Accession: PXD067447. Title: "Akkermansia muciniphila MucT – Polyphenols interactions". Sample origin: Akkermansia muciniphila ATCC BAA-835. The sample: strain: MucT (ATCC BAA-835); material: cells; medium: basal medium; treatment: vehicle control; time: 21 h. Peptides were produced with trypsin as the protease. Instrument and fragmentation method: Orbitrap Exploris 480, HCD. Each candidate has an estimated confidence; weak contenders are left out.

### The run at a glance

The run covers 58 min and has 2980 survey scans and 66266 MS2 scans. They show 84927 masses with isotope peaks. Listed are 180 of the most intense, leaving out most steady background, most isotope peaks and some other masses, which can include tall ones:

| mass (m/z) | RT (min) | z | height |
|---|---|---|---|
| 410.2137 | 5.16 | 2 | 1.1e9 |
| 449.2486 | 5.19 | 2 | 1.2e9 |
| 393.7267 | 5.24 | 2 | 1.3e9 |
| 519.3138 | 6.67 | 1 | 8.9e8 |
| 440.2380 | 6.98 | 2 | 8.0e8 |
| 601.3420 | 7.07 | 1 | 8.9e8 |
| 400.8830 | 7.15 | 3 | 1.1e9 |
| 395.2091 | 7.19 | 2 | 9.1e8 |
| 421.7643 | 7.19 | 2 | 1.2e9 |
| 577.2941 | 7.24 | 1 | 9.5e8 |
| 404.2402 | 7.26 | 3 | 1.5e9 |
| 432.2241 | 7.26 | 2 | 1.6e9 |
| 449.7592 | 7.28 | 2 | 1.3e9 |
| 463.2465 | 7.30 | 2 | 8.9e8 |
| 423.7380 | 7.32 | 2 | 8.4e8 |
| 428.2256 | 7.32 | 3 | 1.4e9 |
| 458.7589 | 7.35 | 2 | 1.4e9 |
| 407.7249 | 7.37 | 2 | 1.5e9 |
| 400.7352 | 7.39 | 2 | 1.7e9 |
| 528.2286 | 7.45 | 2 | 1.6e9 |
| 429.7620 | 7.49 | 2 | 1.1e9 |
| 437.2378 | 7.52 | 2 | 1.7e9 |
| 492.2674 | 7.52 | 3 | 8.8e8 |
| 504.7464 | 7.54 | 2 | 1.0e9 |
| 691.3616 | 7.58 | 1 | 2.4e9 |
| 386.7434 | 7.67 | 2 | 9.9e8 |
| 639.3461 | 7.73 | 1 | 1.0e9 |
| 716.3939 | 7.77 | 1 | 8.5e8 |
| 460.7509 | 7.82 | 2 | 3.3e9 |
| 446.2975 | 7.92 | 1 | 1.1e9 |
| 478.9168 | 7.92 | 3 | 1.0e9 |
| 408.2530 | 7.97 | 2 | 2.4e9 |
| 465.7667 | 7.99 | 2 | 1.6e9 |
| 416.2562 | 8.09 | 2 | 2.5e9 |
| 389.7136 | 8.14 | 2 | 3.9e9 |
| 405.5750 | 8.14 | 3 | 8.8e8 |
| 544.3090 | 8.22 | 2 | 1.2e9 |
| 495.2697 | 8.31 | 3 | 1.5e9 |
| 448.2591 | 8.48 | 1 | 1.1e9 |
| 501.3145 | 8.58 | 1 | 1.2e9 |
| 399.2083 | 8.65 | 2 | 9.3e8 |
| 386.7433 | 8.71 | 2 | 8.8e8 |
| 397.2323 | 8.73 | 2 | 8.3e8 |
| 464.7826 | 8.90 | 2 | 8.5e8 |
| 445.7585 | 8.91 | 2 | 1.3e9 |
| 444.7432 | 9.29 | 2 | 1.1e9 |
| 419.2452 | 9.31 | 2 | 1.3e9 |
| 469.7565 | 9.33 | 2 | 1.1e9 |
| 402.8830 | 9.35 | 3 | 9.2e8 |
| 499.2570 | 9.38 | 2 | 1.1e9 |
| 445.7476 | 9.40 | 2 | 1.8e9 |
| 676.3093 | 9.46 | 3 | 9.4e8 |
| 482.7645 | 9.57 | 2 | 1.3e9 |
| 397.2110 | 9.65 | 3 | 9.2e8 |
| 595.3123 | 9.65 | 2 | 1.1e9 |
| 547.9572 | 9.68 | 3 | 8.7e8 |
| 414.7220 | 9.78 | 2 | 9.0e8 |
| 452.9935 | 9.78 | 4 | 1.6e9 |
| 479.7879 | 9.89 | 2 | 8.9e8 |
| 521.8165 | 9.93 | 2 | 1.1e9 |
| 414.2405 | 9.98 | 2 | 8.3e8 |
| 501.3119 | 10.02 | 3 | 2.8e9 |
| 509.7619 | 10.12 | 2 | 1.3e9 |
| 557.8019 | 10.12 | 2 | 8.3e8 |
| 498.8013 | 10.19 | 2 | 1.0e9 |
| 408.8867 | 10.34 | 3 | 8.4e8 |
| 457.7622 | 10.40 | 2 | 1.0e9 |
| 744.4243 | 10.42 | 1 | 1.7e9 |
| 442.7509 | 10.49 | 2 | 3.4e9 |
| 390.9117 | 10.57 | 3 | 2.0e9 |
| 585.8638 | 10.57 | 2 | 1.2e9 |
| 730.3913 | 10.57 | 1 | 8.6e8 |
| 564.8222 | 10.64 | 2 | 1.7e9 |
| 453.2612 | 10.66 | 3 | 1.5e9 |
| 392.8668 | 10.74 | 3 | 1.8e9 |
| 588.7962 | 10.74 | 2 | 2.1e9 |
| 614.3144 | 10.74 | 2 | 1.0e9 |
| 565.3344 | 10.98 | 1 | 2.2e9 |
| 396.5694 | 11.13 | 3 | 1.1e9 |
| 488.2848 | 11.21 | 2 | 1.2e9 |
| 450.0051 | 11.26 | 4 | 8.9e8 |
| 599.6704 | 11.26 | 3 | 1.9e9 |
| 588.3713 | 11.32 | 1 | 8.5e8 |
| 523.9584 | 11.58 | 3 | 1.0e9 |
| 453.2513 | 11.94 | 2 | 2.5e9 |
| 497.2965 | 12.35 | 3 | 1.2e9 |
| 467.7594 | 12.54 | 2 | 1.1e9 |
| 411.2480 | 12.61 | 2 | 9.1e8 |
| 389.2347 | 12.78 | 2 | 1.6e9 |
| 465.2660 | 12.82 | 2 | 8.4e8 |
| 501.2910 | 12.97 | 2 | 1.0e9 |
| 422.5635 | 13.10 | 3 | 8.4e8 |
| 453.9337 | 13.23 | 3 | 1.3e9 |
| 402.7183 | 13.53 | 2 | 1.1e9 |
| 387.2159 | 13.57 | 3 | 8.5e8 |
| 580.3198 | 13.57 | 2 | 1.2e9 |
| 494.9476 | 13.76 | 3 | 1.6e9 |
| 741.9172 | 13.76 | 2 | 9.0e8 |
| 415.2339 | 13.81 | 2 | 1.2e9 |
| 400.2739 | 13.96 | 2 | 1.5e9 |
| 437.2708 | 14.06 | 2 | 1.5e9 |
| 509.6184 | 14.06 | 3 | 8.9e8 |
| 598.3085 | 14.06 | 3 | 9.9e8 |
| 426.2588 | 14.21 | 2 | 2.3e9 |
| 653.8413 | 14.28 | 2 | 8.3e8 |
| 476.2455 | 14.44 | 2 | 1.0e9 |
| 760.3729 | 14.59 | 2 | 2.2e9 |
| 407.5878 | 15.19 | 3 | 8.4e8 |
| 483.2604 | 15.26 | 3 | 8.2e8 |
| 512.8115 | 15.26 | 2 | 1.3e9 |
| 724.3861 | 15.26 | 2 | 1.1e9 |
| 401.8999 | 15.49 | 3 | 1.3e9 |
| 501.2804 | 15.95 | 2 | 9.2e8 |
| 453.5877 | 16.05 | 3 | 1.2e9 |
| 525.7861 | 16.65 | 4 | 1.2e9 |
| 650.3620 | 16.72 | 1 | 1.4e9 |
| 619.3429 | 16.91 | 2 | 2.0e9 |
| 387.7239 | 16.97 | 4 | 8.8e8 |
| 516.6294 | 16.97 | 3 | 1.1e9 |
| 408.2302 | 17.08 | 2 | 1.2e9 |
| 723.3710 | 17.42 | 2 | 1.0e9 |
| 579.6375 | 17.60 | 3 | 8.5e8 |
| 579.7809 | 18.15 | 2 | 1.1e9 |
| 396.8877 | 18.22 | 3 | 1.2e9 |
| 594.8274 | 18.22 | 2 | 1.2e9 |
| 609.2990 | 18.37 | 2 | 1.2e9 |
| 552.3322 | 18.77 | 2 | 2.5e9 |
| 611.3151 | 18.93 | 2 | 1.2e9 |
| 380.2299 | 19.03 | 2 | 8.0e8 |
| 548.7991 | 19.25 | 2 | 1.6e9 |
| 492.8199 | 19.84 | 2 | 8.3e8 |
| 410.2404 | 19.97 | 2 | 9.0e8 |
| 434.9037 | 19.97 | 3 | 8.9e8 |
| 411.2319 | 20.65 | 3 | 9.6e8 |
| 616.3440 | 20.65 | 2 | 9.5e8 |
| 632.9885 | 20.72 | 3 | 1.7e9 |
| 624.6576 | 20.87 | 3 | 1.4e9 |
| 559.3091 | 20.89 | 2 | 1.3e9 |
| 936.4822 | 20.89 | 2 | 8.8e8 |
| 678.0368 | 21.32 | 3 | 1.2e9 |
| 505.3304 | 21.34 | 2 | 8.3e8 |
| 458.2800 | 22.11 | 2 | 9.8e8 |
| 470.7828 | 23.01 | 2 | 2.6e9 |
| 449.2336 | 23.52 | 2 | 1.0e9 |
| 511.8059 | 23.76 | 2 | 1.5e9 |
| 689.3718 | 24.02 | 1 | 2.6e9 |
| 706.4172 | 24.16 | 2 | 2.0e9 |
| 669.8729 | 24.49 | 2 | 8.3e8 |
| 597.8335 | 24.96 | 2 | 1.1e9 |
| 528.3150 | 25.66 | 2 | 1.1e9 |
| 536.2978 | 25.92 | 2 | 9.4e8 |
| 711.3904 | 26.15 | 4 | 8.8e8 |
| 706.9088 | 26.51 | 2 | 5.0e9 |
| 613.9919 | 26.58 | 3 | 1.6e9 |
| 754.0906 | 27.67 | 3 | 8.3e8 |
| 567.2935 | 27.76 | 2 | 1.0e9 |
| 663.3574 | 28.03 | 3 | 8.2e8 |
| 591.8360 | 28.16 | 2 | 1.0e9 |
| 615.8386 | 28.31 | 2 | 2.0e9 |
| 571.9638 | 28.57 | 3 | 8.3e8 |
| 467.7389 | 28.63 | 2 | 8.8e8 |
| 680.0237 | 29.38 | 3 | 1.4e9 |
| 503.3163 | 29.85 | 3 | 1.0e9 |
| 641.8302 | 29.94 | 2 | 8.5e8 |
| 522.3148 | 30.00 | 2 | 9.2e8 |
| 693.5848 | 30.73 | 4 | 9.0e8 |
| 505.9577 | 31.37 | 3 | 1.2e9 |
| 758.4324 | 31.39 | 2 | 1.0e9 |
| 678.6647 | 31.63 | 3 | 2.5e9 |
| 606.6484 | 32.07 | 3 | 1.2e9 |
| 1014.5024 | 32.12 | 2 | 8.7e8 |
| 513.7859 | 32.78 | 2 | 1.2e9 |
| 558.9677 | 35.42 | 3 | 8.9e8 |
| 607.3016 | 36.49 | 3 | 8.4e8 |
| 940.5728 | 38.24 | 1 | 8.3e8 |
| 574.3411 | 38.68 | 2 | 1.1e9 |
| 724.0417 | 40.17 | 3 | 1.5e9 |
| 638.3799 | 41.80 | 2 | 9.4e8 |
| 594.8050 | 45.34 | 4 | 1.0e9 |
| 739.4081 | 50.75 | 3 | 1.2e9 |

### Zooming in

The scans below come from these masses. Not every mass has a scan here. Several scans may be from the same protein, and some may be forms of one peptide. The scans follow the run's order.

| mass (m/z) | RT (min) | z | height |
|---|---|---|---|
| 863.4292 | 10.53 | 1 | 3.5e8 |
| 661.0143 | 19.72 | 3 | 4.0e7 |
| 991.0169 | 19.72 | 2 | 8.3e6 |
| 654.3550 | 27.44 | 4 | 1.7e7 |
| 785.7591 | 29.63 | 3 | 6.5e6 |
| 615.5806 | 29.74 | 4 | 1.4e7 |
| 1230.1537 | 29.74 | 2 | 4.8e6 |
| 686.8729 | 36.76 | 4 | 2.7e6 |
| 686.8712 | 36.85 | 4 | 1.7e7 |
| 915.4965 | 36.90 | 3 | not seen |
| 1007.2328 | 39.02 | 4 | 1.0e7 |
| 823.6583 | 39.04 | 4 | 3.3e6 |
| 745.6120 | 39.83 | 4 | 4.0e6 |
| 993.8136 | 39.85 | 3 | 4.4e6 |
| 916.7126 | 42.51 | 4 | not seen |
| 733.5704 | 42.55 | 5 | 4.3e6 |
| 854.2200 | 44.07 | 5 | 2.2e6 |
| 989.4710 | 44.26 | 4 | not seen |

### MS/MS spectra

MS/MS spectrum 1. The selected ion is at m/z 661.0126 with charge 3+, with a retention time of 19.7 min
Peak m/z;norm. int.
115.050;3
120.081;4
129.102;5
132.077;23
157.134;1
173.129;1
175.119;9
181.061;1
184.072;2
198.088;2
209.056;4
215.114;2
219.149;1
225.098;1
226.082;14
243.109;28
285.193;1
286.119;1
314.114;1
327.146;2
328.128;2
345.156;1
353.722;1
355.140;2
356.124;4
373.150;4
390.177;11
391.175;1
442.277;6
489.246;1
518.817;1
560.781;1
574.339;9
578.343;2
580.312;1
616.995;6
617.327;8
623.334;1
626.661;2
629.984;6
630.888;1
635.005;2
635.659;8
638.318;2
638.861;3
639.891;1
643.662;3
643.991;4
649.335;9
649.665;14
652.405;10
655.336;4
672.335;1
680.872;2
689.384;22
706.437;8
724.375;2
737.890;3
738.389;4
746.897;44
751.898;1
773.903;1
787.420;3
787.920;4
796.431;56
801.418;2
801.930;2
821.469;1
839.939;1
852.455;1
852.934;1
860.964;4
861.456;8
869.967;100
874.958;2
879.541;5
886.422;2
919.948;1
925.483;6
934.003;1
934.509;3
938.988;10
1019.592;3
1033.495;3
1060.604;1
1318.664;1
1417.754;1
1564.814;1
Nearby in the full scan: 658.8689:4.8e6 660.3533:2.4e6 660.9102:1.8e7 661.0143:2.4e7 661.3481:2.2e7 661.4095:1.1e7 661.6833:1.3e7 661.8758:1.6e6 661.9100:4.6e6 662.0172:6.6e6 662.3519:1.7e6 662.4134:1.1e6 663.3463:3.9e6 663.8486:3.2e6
Peptide: NQFVDTEGRIDKFQKR
Reliability: 0.99
Explained peaks: 120.081 immonium F, 175.119 y1, 215.114 a2, 225.098 b2-H2O, 226.082 b2-NH3, 243.109 b2, 353.722 y5++, 373.150 b3-NH3, 390.177 b3, 489.246 b4, 574.339 y9++, 578.343 y4, 580.312 y14+++, 638.861 y10++, 655.336 p-NH3+++, 680.872 y11-NH3++, 689.384 y11++, 706.437 y5, 737.890 y12-H2O++, 738.389 y12-NH3++, 746.897 y12++, 787.420 y13-H2O++, 787.920 y13-NH3++, 796.431 y13++, 821.469 y6, 860.964 y14-H2O++, 861.456 y14-NH3++, 869.967 y14++, 925.483 y15-NH3++, 934.003 y15++, 934.509 y15++ 13C

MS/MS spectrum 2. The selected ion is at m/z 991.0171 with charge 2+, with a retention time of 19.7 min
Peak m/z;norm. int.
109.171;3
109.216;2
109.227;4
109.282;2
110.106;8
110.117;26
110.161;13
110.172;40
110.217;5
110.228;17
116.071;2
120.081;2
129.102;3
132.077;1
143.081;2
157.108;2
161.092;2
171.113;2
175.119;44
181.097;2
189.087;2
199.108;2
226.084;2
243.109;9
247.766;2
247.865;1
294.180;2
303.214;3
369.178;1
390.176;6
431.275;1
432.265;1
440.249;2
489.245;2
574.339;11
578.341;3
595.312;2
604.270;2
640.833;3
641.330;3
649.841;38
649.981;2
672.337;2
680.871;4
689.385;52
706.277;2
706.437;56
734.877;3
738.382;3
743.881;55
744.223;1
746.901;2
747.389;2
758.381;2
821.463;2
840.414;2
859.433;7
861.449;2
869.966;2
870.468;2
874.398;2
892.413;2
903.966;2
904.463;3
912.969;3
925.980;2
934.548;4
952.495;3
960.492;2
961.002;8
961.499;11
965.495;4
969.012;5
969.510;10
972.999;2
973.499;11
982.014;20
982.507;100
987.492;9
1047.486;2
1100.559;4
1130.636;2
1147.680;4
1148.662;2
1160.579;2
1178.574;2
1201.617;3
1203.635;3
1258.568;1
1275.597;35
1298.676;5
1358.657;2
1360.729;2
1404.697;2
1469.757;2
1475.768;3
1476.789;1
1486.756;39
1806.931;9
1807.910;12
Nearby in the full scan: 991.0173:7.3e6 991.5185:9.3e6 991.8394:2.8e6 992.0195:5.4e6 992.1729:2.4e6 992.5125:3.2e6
The same neutral mass as scan 1, in a different charge state and at about the same time. The peaks in common include scan 1's y1, y4, y5, y6, y9++, y11++, y12++ and y14++.
Peptide: NQFVDTEGRIDKFQKR
Reliability: 0.99
Explained peaks: 120.081 immonium F, 157.108 y1-H2O, 175.119 y1, 226.084 b2-NH3, 243.109 b2, 303.214 y2, 390.176 b3, 431.275 y3, 489.245 b4, 574.339 y9++, 578.341 y4, 604.270 b5, 680.871 y11-NH3++, 689.385 y11++, 706.437 y5, 738.382 y12-NH3++, 746.901 y12++, 821.463 y6, 861.449 y14-NH3++, 869.966 y14++, 870.468 y14++ 13C, 903.966 b15++, 904.463 b15++ 13C, 934.548 y7, 982.014 p-H2O++, 982.507 p-NH3++, 1047.486 b9, 1130.636 y9-NH3, 1147.680 y9, 1160.579 b10, 1258.568 b11-NH3, 1275.597 b11, 1360.729 y11-NH3, 1475.768 y12-NH3

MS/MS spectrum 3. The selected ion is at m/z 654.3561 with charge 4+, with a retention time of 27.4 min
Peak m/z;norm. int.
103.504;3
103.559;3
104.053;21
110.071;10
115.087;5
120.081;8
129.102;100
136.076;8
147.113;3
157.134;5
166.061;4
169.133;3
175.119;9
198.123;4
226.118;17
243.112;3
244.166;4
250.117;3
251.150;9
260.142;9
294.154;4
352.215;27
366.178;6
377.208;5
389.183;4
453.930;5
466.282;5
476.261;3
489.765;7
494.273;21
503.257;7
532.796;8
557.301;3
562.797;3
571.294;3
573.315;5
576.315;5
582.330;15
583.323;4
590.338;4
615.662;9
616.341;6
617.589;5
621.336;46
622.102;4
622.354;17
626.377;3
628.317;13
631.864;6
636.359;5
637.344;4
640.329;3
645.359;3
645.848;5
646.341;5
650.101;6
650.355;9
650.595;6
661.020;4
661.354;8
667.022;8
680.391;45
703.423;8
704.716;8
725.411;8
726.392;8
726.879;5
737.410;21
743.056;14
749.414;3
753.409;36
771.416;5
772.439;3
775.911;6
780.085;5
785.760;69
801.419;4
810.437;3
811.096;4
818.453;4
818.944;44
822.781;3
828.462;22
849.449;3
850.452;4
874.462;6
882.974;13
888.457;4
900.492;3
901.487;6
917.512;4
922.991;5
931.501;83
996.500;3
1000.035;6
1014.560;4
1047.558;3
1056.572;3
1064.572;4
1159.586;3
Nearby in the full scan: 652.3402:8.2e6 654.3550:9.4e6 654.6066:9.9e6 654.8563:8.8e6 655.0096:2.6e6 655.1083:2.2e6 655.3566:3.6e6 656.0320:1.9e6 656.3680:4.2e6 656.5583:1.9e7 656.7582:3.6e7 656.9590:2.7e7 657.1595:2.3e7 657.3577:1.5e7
Peptide: MKKDIHPQYNPVVFVDITTGRR
Reliability: 0.99
Explained peaks: 104.053 immonium M, 110.071 immonium H, 120.081 immonium F, 136.076 immonium Y, 175.119 y1, 198.123 PQ-CO internal, 226.118 PQ internal, 251.150 IH internal, 260.142 b2, 352.215 y6++, 366.178 DIH internal, 377.208 b6++, 389.183 PQY internal, 453.930 y12+++, 476.261 IHPQ internal, 489.765 b8++, 494.273 KDIH internal, 532.796 y9++, 571.294 b9++, 573.315 y5-NH3, 582.330 y10++, 590.338 y5, 621.336 y16+++, 628.317 b10++, 631.864 y11++, 650.101 p-NH3++++, 650.355 p-NH3++++ 13C, 667.022 y17+++, 680.391 y12++, 703.423 y6, 704.716 y18+++, 725.411 a6, 737.410 y13++, 743.056 b19+++, 753.409 b6, 775.911 b13++, 785.760 y20+++, 801.419 y7-NH3, 810.437 y14-NH3++, 818.453 y7, 818.944 y14++, 828.462 y21+++, 849.449 b14++, 874.462 y15-NH3++, 882.974 y15++, 900.492 y8-NH3, 917.512 y8, 922.991 y16-NH3++, 931.501 y16++, 1000.035 y17++, 1047.558 y9-NH3, 1056.572 y18++

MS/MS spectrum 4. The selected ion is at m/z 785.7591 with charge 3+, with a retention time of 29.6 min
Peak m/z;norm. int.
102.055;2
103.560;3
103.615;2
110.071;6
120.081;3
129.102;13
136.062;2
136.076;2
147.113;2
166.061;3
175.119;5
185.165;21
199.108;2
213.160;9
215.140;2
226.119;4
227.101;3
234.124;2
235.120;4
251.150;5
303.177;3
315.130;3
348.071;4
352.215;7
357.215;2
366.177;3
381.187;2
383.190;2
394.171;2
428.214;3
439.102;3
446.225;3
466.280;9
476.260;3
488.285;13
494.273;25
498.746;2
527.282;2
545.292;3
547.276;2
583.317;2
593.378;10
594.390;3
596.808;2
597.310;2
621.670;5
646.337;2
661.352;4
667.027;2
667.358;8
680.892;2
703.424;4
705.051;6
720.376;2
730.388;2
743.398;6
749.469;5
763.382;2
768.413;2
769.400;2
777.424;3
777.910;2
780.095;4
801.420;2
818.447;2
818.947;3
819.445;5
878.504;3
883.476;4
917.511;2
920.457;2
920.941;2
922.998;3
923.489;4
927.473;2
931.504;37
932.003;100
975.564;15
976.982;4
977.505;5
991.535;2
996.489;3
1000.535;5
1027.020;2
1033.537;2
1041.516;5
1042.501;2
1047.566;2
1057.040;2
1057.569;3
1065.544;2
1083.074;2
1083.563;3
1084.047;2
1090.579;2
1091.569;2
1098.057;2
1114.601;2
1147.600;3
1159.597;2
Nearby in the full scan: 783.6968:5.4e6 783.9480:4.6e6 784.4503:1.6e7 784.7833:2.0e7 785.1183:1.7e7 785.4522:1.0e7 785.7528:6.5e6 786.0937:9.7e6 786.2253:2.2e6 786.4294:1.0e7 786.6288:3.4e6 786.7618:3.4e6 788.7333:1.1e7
Compared with scan 3, this peptide measures about 259.14 Da lighter. Recurring here: that scan's y1, y6, y6++, y7, y8, y14++ and y16++. Moved by the same mass, divided by the ion's charge: scan 3's b6 to 494.273 (b4 here), b10++ to 498.746 (b8++ here), b13++ to 646.337 (b11++ here).
Peptide: KDIHPQYNPVVFVDITTGRR
Reliability: 0.99
Explained peaks: 110.071 immonium H, 120.081 immonium F, 136.076 immonium Y, 175.119 y1, 226.119 b2-H2O, 227.101 b2-NH3, 352.215 y6++, 357.215 b3, 366.177 DIH internal, 466.280 a4, 476.260 b4-H2O, 494.273 b4, 498.746 b8++, 547.276 b9++, 596.808 b10++, 597.310 b10++ 13C, 646.337 b11++, 703.424 y6, 769.400 b13++, 780.095 p-NH3+++, 801.420 y7-NH3, 818.447 y7, 818.947 y14++, 883.476 b15++, 917.511 y8, 922.998 y16-NH3++, 931.504 y16++, 991.535 y17-NH3++, 996.489 b8, 1047.566 y9-NH3

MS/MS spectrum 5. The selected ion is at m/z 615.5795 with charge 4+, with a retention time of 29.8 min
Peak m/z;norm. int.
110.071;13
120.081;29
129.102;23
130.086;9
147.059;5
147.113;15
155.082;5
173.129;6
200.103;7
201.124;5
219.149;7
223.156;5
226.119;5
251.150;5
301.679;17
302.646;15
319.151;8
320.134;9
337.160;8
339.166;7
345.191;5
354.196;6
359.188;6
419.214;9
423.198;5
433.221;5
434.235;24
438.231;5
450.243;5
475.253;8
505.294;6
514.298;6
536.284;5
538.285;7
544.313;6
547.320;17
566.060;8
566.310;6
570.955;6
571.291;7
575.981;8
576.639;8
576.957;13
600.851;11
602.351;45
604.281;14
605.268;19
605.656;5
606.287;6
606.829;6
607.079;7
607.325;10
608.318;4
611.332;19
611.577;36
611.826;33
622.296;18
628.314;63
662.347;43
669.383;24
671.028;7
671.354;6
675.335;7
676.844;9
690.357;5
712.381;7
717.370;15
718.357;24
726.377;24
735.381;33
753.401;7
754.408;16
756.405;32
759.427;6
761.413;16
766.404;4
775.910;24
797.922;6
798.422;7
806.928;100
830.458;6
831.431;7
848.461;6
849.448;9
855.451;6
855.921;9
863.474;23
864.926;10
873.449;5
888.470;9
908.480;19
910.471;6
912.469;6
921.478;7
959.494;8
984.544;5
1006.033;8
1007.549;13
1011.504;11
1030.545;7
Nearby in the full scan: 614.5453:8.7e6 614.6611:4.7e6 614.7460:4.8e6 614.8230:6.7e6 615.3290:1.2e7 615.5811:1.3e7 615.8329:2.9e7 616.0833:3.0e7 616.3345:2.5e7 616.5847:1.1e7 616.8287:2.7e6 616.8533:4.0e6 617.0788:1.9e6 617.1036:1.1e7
Peptide: MKKDIHPQYNPVVFVDITTGR selected as M+1
Reliability: 0.99
Explained peaks: 110.071 immonium H, 120.081 immonium F, 130.086 b3+++, 419.214 b10+++, 434.235 y4, 475.253 FVDI internal, 547.320 y5, 571.291 b9++, 628.314 b10++, 662.347 y6, 676.844 b11++, 717.370 b12-H2O++, 726.377 b12++, 753.401 b6, 754.408 b6 13C, 761.413 y7, 775.910 b13++, 849.448 b14++, 908.480 y8, 1007.549 y9

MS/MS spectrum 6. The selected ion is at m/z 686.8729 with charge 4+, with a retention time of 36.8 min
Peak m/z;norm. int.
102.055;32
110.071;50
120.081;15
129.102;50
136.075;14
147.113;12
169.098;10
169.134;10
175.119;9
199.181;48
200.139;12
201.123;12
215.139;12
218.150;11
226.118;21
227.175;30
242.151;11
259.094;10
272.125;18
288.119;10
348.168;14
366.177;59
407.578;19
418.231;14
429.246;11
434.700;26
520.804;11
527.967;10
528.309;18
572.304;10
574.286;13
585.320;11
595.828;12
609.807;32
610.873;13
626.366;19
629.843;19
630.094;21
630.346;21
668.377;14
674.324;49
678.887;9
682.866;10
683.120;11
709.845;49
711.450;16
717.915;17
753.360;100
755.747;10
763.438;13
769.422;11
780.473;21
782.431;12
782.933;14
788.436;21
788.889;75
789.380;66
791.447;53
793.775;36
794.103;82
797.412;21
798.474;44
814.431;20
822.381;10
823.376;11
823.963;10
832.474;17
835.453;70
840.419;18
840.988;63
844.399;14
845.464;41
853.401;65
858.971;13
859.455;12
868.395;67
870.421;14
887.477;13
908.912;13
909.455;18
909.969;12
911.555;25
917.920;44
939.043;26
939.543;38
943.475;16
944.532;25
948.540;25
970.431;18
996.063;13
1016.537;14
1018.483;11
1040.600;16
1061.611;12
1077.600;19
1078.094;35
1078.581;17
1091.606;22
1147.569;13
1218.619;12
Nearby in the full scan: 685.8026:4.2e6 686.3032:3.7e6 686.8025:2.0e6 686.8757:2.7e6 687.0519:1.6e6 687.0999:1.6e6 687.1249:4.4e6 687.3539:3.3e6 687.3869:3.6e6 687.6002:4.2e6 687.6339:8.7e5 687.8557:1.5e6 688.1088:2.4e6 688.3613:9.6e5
Peptide: DIHPQYNPVVFVDITTGRRFITR
Reliability: 0.90
Explained peaks: 110.071 immonium H, 120.081 immonium F, 136.075 immonium Y, 175.119 y1, 201.123 a2, 348.168 b3-H2O, 366.177 b3, 407.578 y10+++, 434.700 b7++, 527.967 y13+++, 610.873 y10++, 626.366 y16+++, 629.843 y21++++, 630.094 y21++++ 13C, 630.346 y21++++ 13C2, 668.377 y11++, 717.915 y12++, 782.431 y13-H2O++, 782.933 y13-NH3++, 791.447 y13++, 793.775 y20+++, 794.103 y20+++ 13C, 832.474 y14-NH3++, 840.988 y14++, 868.395 b7, 939.043 y16++, 939.543 y16++ 13C, 996.063 y17++, 1077.600 y18++, 1078.094 y18++ 13C

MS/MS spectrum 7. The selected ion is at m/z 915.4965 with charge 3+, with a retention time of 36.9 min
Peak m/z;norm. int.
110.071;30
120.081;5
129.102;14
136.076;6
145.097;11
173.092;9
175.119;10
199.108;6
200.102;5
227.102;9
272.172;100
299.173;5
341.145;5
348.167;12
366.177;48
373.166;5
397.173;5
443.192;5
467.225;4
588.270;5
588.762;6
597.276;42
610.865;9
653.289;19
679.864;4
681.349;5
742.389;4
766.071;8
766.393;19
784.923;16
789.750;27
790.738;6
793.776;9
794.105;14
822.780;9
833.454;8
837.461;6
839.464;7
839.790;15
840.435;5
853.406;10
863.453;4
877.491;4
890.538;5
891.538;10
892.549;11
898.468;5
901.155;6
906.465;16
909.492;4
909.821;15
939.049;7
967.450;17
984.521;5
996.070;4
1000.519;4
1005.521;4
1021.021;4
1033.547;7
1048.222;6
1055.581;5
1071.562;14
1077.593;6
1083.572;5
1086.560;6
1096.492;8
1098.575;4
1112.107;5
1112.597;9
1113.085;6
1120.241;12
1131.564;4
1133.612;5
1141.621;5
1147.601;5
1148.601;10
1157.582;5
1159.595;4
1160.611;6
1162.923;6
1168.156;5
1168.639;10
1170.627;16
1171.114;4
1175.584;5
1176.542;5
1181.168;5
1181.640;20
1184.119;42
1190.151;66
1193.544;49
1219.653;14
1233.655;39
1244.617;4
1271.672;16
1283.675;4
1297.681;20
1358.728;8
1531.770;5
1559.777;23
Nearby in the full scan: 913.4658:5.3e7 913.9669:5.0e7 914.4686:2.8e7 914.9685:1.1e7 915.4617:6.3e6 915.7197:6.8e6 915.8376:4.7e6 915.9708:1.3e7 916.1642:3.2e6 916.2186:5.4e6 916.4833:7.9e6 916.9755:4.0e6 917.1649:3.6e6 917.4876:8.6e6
The same neutral mass as scan 6, at another charge and at about the same time. The peaks in common include that scan's b3, y1, y10++, y16++, y17++ and y18++.
Peptide: DIHPQYNPVVFVDITTGRRFITR
Reliability: 0.90
Explained peaks: 110.071 immonium H, 120.081 immonium F, 136.076 immonium Y, 175.119 y1, 348.167 b3-H2O, 366.177 b3, 610.865 y10++, 909.492 p-H2O+++, 909.821 p-NH3+++, 939.049 y16++, 996.070 y17++, 1077.593 y18++, 1141.621 y19++, 1181.640 y20-NH3++, 1190.151 y20++
Probable co-eluting peptide: FDPTVTVSFHLTVDPR, charge 2, m/z 915.97; its peaks: 272.172 y2, 837.461 y7, 984.521 y8, 1071.562 y9, 1170.627 y10, 1271.672 y11, 1559.777 b14

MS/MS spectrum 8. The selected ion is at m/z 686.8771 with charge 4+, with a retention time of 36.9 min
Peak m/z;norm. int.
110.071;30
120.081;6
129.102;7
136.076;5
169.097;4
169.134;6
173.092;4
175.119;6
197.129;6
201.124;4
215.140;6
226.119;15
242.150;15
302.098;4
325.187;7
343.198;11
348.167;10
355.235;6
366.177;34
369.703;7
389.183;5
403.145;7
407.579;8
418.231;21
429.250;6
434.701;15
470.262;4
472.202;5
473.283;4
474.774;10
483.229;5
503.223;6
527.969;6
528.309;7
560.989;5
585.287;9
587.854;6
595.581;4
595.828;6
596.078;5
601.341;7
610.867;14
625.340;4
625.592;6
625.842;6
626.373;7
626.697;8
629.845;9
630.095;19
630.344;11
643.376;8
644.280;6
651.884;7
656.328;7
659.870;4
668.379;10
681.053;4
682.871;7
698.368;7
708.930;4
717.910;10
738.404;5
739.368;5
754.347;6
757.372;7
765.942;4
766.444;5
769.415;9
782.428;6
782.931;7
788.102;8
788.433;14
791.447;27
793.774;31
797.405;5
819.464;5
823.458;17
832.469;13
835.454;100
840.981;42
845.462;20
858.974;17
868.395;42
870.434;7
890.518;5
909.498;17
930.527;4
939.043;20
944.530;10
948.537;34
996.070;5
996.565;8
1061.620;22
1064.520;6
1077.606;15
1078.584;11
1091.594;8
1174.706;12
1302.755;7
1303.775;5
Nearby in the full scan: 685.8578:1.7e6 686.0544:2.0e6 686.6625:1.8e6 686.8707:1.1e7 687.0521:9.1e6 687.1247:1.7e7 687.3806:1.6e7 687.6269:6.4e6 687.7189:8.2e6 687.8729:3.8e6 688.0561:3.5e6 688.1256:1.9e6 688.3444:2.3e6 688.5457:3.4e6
Same neutral mass as scan 7, in a different charge state and at about the same time. The peaks in common include scan 7's b3, y1, y10++, y16++, y17++ and y18++.
Peptide: DIHPQYNPVVFVDITTGRRFITR
Reliability: 0.90
Explained peaks: 110.071 immonium H, 120.081 immonium F, 136.076 immonium Y, 175.119 y1, 201.124 a2, 348.167 b3-H2O, 366.177 b3, 389.183 PQY internal, 407.579 y10+++, 434.701 b7++, 483.229 b8++, 503.223 PQYN internal, 527.969 y13+++, 560.989 y14+++, 595.581 y20++++, 595.828 y20++++ 13C, 596.078 y20++++ 13C2, 610.867 y10++, 629.845 y21++++, 630.095 y21++++ 13C, 630.344 y21++++ 13C2, 659.870 y11-NH3++, 668.379 y11++, 717.910 y12++, 754.347 b6, 782.931 y13-NH3++, 791.447 y13++, 793.774 y20+++, 832.469 y14-NH3++, 840.981 y14++, 868.395 b7, 890.518 y15++, 930.527 y16-NH3++, 939.043 y16++, 996.070 y17++, 996.565 y17++ 13C, 1064.520 b9, 1077.606 y18++

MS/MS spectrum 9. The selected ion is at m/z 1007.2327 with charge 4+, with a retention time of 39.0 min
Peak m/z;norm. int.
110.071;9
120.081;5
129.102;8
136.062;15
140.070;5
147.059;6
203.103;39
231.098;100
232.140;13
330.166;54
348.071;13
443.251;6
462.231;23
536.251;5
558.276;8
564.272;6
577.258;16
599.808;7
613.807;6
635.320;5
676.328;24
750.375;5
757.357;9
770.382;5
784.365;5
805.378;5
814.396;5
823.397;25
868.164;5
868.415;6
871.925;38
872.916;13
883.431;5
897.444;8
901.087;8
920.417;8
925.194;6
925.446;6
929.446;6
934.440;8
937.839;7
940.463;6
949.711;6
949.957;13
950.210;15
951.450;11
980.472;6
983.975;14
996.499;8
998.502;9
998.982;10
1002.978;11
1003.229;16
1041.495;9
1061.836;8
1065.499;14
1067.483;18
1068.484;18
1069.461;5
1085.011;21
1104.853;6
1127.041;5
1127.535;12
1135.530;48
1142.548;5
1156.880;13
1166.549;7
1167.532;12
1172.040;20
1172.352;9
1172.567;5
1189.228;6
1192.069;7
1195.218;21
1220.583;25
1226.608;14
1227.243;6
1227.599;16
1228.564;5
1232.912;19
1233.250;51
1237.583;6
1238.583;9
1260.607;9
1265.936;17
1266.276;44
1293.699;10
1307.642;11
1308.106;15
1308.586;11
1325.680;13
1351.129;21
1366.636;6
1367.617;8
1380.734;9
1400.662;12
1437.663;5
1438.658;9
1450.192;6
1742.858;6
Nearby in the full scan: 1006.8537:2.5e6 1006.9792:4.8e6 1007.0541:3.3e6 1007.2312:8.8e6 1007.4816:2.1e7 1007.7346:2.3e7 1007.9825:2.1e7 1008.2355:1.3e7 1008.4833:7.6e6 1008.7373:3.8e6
Peptide: TEVIDGVEHFVVSC(+71.04)GITSDSHPFFTGKNQFVDTEGR
Reliability: 0.75
Explained peaks: 110.071 immonium H, 120.081 immonium F, 203.103 a2, 231.098 b2, 232.140 y2, 330.166 b3, 443.251 b4, 462.231 y4, 558.276 b5, 564.272 b10++, 577.258 y5, 613.807 b11++, 676.328 y6, 757.357 y20+++, 805.378 y7-H2O, 814.396 y14-H2O++, 823.397 y7, 871.925 y15++, 901.087 y24+++, 929.446 b17++, 934.440 y8-NH3, 940.463 y16++, 949.711 y34++++, 949.957 y34++++ 13C, 950.210 y34++++ 13C2, 951.450 y8, 980.472 b9, 983.975 y17++, 1002.978 p-NH3++++, 1003.229 p-NH3++++ 13C, 1041.495 y18++, 1061.836 y28+++, 1065.499 y9, 1085.011 y19++, 1104.853 y29+++, 1127.535 b10, 1135.530 y20++, 1142.548 b21++, 1156.880 y31+++, 1192.069 y21++, 1195.218 y32+++, 1220.583 y22++, 1226.608 b11, 1232.912 y33+++, 1233.250 y33+++ 13C, 1265.936 y34+++, 1266.276 y34+++ 13C, 1325.680 b12, 1351.129 y24++, 1400.662 y25++, 1450.192 y26++, 1742.858 y15

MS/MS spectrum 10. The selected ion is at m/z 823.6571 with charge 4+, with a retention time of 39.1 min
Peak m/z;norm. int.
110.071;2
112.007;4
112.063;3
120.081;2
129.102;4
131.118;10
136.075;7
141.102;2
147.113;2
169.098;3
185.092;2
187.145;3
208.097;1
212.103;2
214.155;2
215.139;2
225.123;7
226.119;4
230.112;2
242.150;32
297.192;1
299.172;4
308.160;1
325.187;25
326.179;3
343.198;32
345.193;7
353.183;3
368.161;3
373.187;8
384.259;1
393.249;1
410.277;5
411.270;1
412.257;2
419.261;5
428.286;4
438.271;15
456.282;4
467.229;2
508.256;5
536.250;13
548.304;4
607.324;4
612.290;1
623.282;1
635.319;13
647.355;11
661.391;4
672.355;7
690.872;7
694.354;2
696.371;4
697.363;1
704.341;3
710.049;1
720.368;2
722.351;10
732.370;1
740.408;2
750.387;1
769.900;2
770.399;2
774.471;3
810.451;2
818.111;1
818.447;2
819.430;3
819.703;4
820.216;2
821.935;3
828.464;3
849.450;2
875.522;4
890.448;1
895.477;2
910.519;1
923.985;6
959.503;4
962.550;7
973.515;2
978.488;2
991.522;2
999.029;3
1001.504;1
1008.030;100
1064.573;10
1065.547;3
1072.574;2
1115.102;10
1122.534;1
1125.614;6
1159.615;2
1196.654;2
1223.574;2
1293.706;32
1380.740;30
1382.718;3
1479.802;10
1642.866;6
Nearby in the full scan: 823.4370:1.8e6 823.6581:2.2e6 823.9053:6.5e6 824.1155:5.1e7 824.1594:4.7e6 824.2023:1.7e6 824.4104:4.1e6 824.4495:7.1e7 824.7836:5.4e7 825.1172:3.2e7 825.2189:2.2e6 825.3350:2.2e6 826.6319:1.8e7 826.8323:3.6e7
Peptide: SPKTEVIDGVEHFVVSC(+71.04)GITSDSHPFFTGK
Reliability: 0.35
Explained peaks: 110.071 immonium H, 120.081 immonium F, 129.102 y1-H2O, 147.113 y1, 185.092 b2, 612.290 y11++, 696.371 y6, 720.368 b13++, 769.900 b14++, 770.399 b14++ 13C, 819.430 b15++, 978.488 b18++, 1122.534 y10, 1223.574 y11

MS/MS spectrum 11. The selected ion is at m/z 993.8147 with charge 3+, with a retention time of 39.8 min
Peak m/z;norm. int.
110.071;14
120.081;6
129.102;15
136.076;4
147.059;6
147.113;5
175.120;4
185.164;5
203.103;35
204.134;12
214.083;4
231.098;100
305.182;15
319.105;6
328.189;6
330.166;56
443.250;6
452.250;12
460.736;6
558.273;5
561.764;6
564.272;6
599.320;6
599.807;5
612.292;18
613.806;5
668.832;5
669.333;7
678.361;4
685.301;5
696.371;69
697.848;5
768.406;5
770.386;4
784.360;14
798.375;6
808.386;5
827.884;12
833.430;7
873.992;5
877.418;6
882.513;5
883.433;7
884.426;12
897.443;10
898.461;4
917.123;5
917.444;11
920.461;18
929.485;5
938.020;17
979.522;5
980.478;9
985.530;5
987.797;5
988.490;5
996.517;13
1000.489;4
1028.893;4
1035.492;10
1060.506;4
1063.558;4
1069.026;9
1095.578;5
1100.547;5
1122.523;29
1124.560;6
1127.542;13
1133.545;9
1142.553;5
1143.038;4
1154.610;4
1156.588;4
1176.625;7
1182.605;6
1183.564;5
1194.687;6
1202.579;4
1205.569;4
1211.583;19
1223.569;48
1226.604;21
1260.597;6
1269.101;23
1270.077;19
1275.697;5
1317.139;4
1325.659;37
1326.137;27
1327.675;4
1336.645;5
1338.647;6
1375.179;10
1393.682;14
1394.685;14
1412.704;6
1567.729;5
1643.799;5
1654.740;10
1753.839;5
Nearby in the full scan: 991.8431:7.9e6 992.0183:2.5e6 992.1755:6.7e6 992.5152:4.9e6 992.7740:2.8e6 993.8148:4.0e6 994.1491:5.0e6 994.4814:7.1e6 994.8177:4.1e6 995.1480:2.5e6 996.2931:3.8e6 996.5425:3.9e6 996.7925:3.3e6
Peptide: TEVIDGVEHFVVSC(+71.04)GITSDSHPFFTGK
Reliability: 0.90
Explained peaks: 110.071 immonium H, 120.081 immonium F, 129.102 y1-H2O, 147.113 y1, 203.103 a2, 204.134 y2, 231.098 b2, 305.182 y3, 328.189 VID internal, 330.166 b3, 443.250 b4, 452.250 y4, 460.736 y8++, 558.273 b5, 561.764 y10++, 564.272 b10++, 599.320 y5, 612.292 y11++, 613.806 b11++, 668.832 y12++, 669.333 y12++ 13C, 678.361 y6-H2O, 696.371 y6, 697.848 b13-H2O++, 784.360 y14++, 827.884 y15++, 833.430 y7, 877.418 y16++, 920.461 y8, 980.478 b9, 987.797 p-H2O+++, 1000.489 y18++, 1035.492 y9, 1060.506 y19-NH3++, 1069.026 y19++, 1122.523 y10, 1127.542 b10, 1133.545 y20++, 1142.553 b21++, 1202.579 y22-H2O++, 1205.569 y11-H2O, 1211.583 y22++, 1223.569 y11, 1226.604 b11, 1260.597 y23-NH3++, 1269.101 y23++, 1317.139 y24-NH3++, 1325.659 b12, 1336.645 y12, 1375.179 y25++, 1393.682 y13, 1394.685 b13-H2O, 1412.704 b13, 1567.729 y14, 1643.799 b15, 1654.740 y15, 1753.839 y16

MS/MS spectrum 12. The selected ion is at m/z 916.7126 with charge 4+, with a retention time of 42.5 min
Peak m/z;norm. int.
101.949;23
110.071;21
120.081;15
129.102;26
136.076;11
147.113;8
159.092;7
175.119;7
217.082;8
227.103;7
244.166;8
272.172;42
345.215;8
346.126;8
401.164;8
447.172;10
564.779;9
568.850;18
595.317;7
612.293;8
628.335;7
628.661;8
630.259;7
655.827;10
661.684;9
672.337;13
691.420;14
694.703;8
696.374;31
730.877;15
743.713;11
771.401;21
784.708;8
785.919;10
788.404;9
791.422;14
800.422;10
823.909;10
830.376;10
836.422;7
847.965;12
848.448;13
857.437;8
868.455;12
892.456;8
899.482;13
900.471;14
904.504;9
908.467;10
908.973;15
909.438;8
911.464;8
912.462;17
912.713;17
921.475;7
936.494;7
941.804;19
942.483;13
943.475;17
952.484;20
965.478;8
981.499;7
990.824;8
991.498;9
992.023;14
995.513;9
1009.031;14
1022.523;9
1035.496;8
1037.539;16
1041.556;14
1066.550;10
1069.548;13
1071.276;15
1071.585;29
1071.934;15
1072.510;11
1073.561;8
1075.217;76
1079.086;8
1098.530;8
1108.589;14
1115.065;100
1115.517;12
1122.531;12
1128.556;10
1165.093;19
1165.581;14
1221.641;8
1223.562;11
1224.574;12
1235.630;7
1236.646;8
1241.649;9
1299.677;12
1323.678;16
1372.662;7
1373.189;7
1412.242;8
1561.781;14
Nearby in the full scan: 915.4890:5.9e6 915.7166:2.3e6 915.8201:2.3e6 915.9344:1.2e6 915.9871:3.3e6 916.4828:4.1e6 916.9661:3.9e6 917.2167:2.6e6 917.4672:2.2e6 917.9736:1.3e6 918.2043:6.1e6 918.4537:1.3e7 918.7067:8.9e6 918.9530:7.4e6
Compared with scan 11, the neutral mass is about 684.40 Da heavier. Shared peaks include that scan's y1, y6, y9, y10, y11 and y11++.
Peptide: STVRSPKTEVIDGVEHFVVSCGITSDSHPFFTGK
Reliability: 0.90
Explained peaks: 110.071 immonium H, 120.081 immonium F, 129.102 y1-H2O, 147.113 y1, 612.293 y11++, 628.335 b6, 696.374 y6, 791.422 b15-NH3++, 868.455 b16++, 912.462 p-NH3++++, 912.713 p-NH3++++ 13C, 1022.523 b29+++, 1035.496 y9, 1122.531 y10, 1223.562 y11, 1224.574 y23-H2O++, 1372.662 b26++
Probable co-eluting peptide: MRDVAQEIQGLSVSQATDILSYTPK, charge 3, m/z 917.48; its peaks: 244.166 y2, 345.215 y3, 943.475 b8, 1108.589 y10, 1128.556 b10, 1236.646 y11, 1323.678 y12

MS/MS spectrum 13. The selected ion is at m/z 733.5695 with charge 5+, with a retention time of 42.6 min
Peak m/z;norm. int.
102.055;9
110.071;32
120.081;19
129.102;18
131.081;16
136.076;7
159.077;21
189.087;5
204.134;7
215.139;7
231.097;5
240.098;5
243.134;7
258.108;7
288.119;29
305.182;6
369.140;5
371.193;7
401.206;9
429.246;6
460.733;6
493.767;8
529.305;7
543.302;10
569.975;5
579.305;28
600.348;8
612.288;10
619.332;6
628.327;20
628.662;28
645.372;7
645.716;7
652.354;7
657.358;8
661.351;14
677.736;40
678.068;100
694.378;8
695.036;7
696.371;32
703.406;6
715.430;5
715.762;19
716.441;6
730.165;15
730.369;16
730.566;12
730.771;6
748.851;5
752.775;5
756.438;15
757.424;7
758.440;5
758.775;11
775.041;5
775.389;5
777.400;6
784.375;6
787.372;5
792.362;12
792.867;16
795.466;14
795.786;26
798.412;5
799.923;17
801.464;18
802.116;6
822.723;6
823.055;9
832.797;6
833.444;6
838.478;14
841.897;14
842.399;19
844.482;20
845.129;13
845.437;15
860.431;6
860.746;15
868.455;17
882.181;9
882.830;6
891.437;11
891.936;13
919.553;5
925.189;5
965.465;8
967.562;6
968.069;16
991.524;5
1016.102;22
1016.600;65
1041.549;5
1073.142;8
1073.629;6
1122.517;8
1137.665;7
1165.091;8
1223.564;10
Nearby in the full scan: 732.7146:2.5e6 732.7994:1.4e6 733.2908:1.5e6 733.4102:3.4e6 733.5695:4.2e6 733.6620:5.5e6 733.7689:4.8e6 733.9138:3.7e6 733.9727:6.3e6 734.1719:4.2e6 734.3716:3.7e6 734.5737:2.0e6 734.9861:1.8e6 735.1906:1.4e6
The same neutral mass as scan 12, in a different charge state and at about the same time. Recurring here: that scan's b16++, y6, y10, y11 and y11++.
Peptide: STVRSPKTEVIDGVEHFVVSCGITSDSHPFFTGK
Reliability: 0.99
Explained peaks: 102.055 immonium E, 110.071 immonium H, 120.081 immonium F, 129.102 y1-H2O, 189.087 b2, 204.134 y2, 305.182 y3, 429.246 b8++, 460.733 y8++, 493.767 b9++, 543.302 b10++, 579.305 b16+++, 612.288 y11++, 628.327 b17+++, 628.662 b17+++ 13C, 657.358 b12++, 661.351 b18+++, 694.378 b19+++, 696.371 y6, 730.165 p-NH3^5, 730.369 p-NH3^5 13C, 730.566 p-NH3^5 13C2, 730.771 p-NH3^5 13C3, 748.851 y14++, 756.438 b7, 784.375 y22+++, 792.362 y15++, 792.867 y15++ 13C, 799.923 b15++, 822.723 y23+++, 823.055 y23+++ 13C, 841.897 y16++, 842.399 y16++ 13C, 868.455 b16++, 891.437 y17++, 891.936 y17++ 13C, 991.524 b18++, 1122.517 y10, 1223.564 y11
Probable co-eluting peptide: SAELEQELPPLHFRLPELKQLLSSR, charge 4, m/z 733.41; its peaks: 159.077 b2, 288.119 b3, 401.206 b4, 703.406 y6, 1073.629 y9

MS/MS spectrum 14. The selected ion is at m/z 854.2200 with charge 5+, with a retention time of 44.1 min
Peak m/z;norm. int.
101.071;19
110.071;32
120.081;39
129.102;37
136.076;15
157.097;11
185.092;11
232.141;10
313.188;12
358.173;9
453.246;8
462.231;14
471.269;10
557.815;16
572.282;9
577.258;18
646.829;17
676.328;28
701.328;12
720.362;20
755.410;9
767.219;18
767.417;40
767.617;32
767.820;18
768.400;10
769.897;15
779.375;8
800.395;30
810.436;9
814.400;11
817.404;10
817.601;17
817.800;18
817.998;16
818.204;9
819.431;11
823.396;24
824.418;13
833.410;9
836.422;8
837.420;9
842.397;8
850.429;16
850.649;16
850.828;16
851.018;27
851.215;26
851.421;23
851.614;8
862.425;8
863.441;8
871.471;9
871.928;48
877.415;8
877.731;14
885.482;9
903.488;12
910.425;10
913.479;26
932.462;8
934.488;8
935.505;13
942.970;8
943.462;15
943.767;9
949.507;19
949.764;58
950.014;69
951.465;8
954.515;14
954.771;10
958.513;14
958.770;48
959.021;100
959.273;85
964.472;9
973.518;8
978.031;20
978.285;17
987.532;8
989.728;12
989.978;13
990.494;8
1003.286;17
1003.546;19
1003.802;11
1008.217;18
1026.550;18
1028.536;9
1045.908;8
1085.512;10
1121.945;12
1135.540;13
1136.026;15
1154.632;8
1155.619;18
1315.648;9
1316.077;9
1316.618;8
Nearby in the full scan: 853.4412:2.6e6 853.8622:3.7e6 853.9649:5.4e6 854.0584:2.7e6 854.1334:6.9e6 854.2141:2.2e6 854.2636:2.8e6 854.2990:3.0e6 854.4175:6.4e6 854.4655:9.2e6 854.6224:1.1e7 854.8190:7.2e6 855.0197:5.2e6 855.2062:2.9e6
Peptide: SPKTEVIDGVEHFVVSCGITSDSHPFFTGKNQFVDTEGR
Reliability: 0.90
Explained peaks: 101.071 immonium Q, 110.071 immonium H, 120.081 immonium F, 157.097 b3++, 185.092 b2, 232.141 y2, 313.188 b3, 462.231 y4, 577.258 y5, 646.829 b12++, 676.328 y6, 720.362 b13++, 769.897 b14++, 814.400 y14-H2O++, 817.404 y37^5, 817.601 y37^5 13C, 817.800 y37^5 13C2, 817.998 y37^5 13C3, 819.431 b15++, 823.396 y7, 842.397 b24+++, 871.928 y15++, 910.425 y25+++, 942.970 b18++, 990.494 b19-H2O++, 1026.550 b10, 1135.540 y20++
Probable co-eluting peptide: VPSKEEIAPIVNEQLIVEFYSR, charge 3, m/z 854.13; its peaks: 572.282 y4, 701.328 y5, 800.395 y6, 913.479 y7

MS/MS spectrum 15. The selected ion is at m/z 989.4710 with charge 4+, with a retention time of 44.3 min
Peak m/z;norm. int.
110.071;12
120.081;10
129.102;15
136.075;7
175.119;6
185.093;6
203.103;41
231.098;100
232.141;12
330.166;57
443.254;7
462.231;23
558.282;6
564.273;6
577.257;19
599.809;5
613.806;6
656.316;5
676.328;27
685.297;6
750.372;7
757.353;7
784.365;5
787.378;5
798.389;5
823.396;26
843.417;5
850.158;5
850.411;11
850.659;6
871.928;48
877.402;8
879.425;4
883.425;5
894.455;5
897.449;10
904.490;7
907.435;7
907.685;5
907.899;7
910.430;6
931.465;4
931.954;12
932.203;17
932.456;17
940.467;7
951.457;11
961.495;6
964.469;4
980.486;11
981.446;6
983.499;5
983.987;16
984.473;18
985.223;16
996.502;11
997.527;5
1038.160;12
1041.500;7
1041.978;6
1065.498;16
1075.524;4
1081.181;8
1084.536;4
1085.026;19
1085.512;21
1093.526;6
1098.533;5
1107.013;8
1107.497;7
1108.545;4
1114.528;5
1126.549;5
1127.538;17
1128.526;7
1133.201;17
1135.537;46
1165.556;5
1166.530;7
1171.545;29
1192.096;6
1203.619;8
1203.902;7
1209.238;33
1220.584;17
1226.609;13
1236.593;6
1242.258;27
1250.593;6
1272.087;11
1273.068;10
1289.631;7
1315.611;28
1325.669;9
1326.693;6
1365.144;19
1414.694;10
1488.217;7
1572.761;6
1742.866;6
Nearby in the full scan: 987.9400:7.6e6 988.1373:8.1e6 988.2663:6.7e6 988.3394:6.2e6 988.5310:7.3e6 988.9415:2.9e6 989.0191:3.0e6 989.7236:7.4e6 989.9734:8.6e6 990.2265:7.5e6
Against scan 14, this peptide measures about 312.21 Da lighter. Recurring here: that scan's y2, y4, y5, y6, y7, y15++, y20++ and y25+++. Moved by the same mass, divided by the ion's charge: scan 14's b14++ to 613.806 (b11++ here).
Peptide: TEVIDGVEHFVVSCGITSDSHPFFTGKNQFVDTEGR
Reliability: 0.99
Explained peaks: 110.071 immonium H, 120.081 immonium F, 175.119 y1, 203.103 a2, 231.098 b2, 232.141 y2, 330.166 b3, 443.254 b4, 462.231 y4, 558.282 b5, 564.273 b10++, 577.257 y5, 613.806 b11++, 656.316 y17+++, 676.328 y6, 757.353 y20+++, 823.396 y7, 843.417 b8, 871.928 y15++, 877.402 y24+++, 910.430 y25+++, 931.465 y16-H2O++, 931.954 y16-NH3++, 932.456 y16-NH3++ 13C, 940.467 y16++, 951.457 y8, 980.486 b9, 983.987 y17++, 985.223 p-NH3++++, 1038.160 y28+++, 1041.500 y18++, 1065.498 y9, 1081.181 y29+++, 1107.013 b21++, 1127.538 b10, 1133.201 y31+++, 1135.537 y20++, 1171.545 y32+++, 1209.238 y33+++, 1220.584 y22++, 1226.609 b11, 1242.258 y34+++, 1250.593 y11, 1272.087 y23++, 1315.611 y24++, 1325.669 b12, 1365.144 y25++, 1414.694 y26++, 1488.217 y27++, 1572.761 b15, 1742.866 y15

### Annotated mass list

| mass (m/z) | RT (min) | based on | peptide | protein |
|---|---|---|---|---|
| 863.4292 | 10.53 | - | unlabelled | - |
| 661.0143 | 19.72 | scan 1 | NQFVDTEGRIDKFQKR | 50S ribosomal protein L31 (B2UKX9) |
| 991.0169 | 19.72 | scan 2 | NQFVDTEGRIDKFQKR | 50S ribosomal protein L31 (B2UKX9) |
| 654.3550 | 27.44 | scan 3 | MKKDIHPQYNPVVFVDITTGRR | 50S ribosomal protein L31 (B2UKX9) |
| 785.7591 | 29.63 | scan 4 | KDIHPQYNPVVFVDITTGRR | 50S ribosomal protein L31 (B2UKX9) |
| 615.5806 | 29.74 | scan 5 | MKKDIHPQYNPVVFVDITTGR selected as M+1 | 50S ribosomal protein L31 (B2UKX9) |
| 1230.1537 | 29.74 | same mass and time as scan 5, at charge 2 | MKKDIHPQYNPVVFVDITTGR selected as M+1 | 50S ribosomal protein L31 (B2UKX9) |
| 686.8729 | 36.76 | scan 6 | DIHPQYNPVVFVDITTGRRFITR | 50S ribosomal protein L31 (B2UKX9) |
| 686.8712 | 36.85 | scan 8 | DIHPQYNPVVFVDITTGRRFITR | 50S ribosomal protein L31 (B2UKX9) |
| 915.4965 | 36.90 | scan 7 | DIHPQYNPVVFVDITTGRRFITR | 50S ribosomal protein L31 (B2UKX9) |
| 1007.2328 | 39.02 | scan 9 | TEVIDGVEHFVVSC(+71.04)GITSDSHPFFTGKNQFVDTEGR (uncertain) | 50S ribosomal protein L31 (B2UKX9), if the peptide is right |
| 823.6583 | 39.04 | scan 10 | SPKTEVIDGVEHFVVSC(+71.04)GITSDSHPFFTGK (only a guess) | 50S ribosomal protein L31 (B2UKX9), if the peptide is right |
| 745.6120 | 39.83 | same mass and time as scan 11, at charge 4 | TEVIDGVEHFVVSC(+71.04)GITSDSHPFFTGK | 50S ribosomal protein L31 (B2UKX9) |
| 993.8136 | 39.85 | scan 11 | TEVIDGVEHFVVSC(+71.04)GITSDSHPFFTGK | 50S ribosomal protein L31 (B2UKX9) |
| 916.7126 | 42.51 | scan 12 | STVRSPKTEVIDGVEHFVVSCGITSDSHPFFTGK | 50S ribosomal protein L31 (B2UKX9) |
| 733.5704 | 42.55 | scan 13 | STVRSPKTEVIDGVEHFVVSCGITSDSHPFFTGK | 50S ribosomal protein L31 (B2UKX9) |
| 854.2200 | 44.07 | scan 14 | SPKTEVIDGVEHFVVSCGITSDSHPFFTGKNQFVDTEGR | 50S ribosomal protein L31 (B2UKX9) |
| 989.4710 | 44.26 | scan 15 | TEVIDGVEHFVVSCGITSDSHPFFTGKNQFVDTEGR | 50S ribosomal protein L31 (B2UKX9) |

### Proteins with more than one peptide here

- Scans 1, 2, 3, 4, 5, 6, 7, 8, 11, 12, 13, 14 and 15: 9 peptides of 50S ribosomal protein L31 (Amuc_1430, B2UKX9). These scans cover residues 19-94 of its 109 residues. Scans 9 and 10 may belong here too.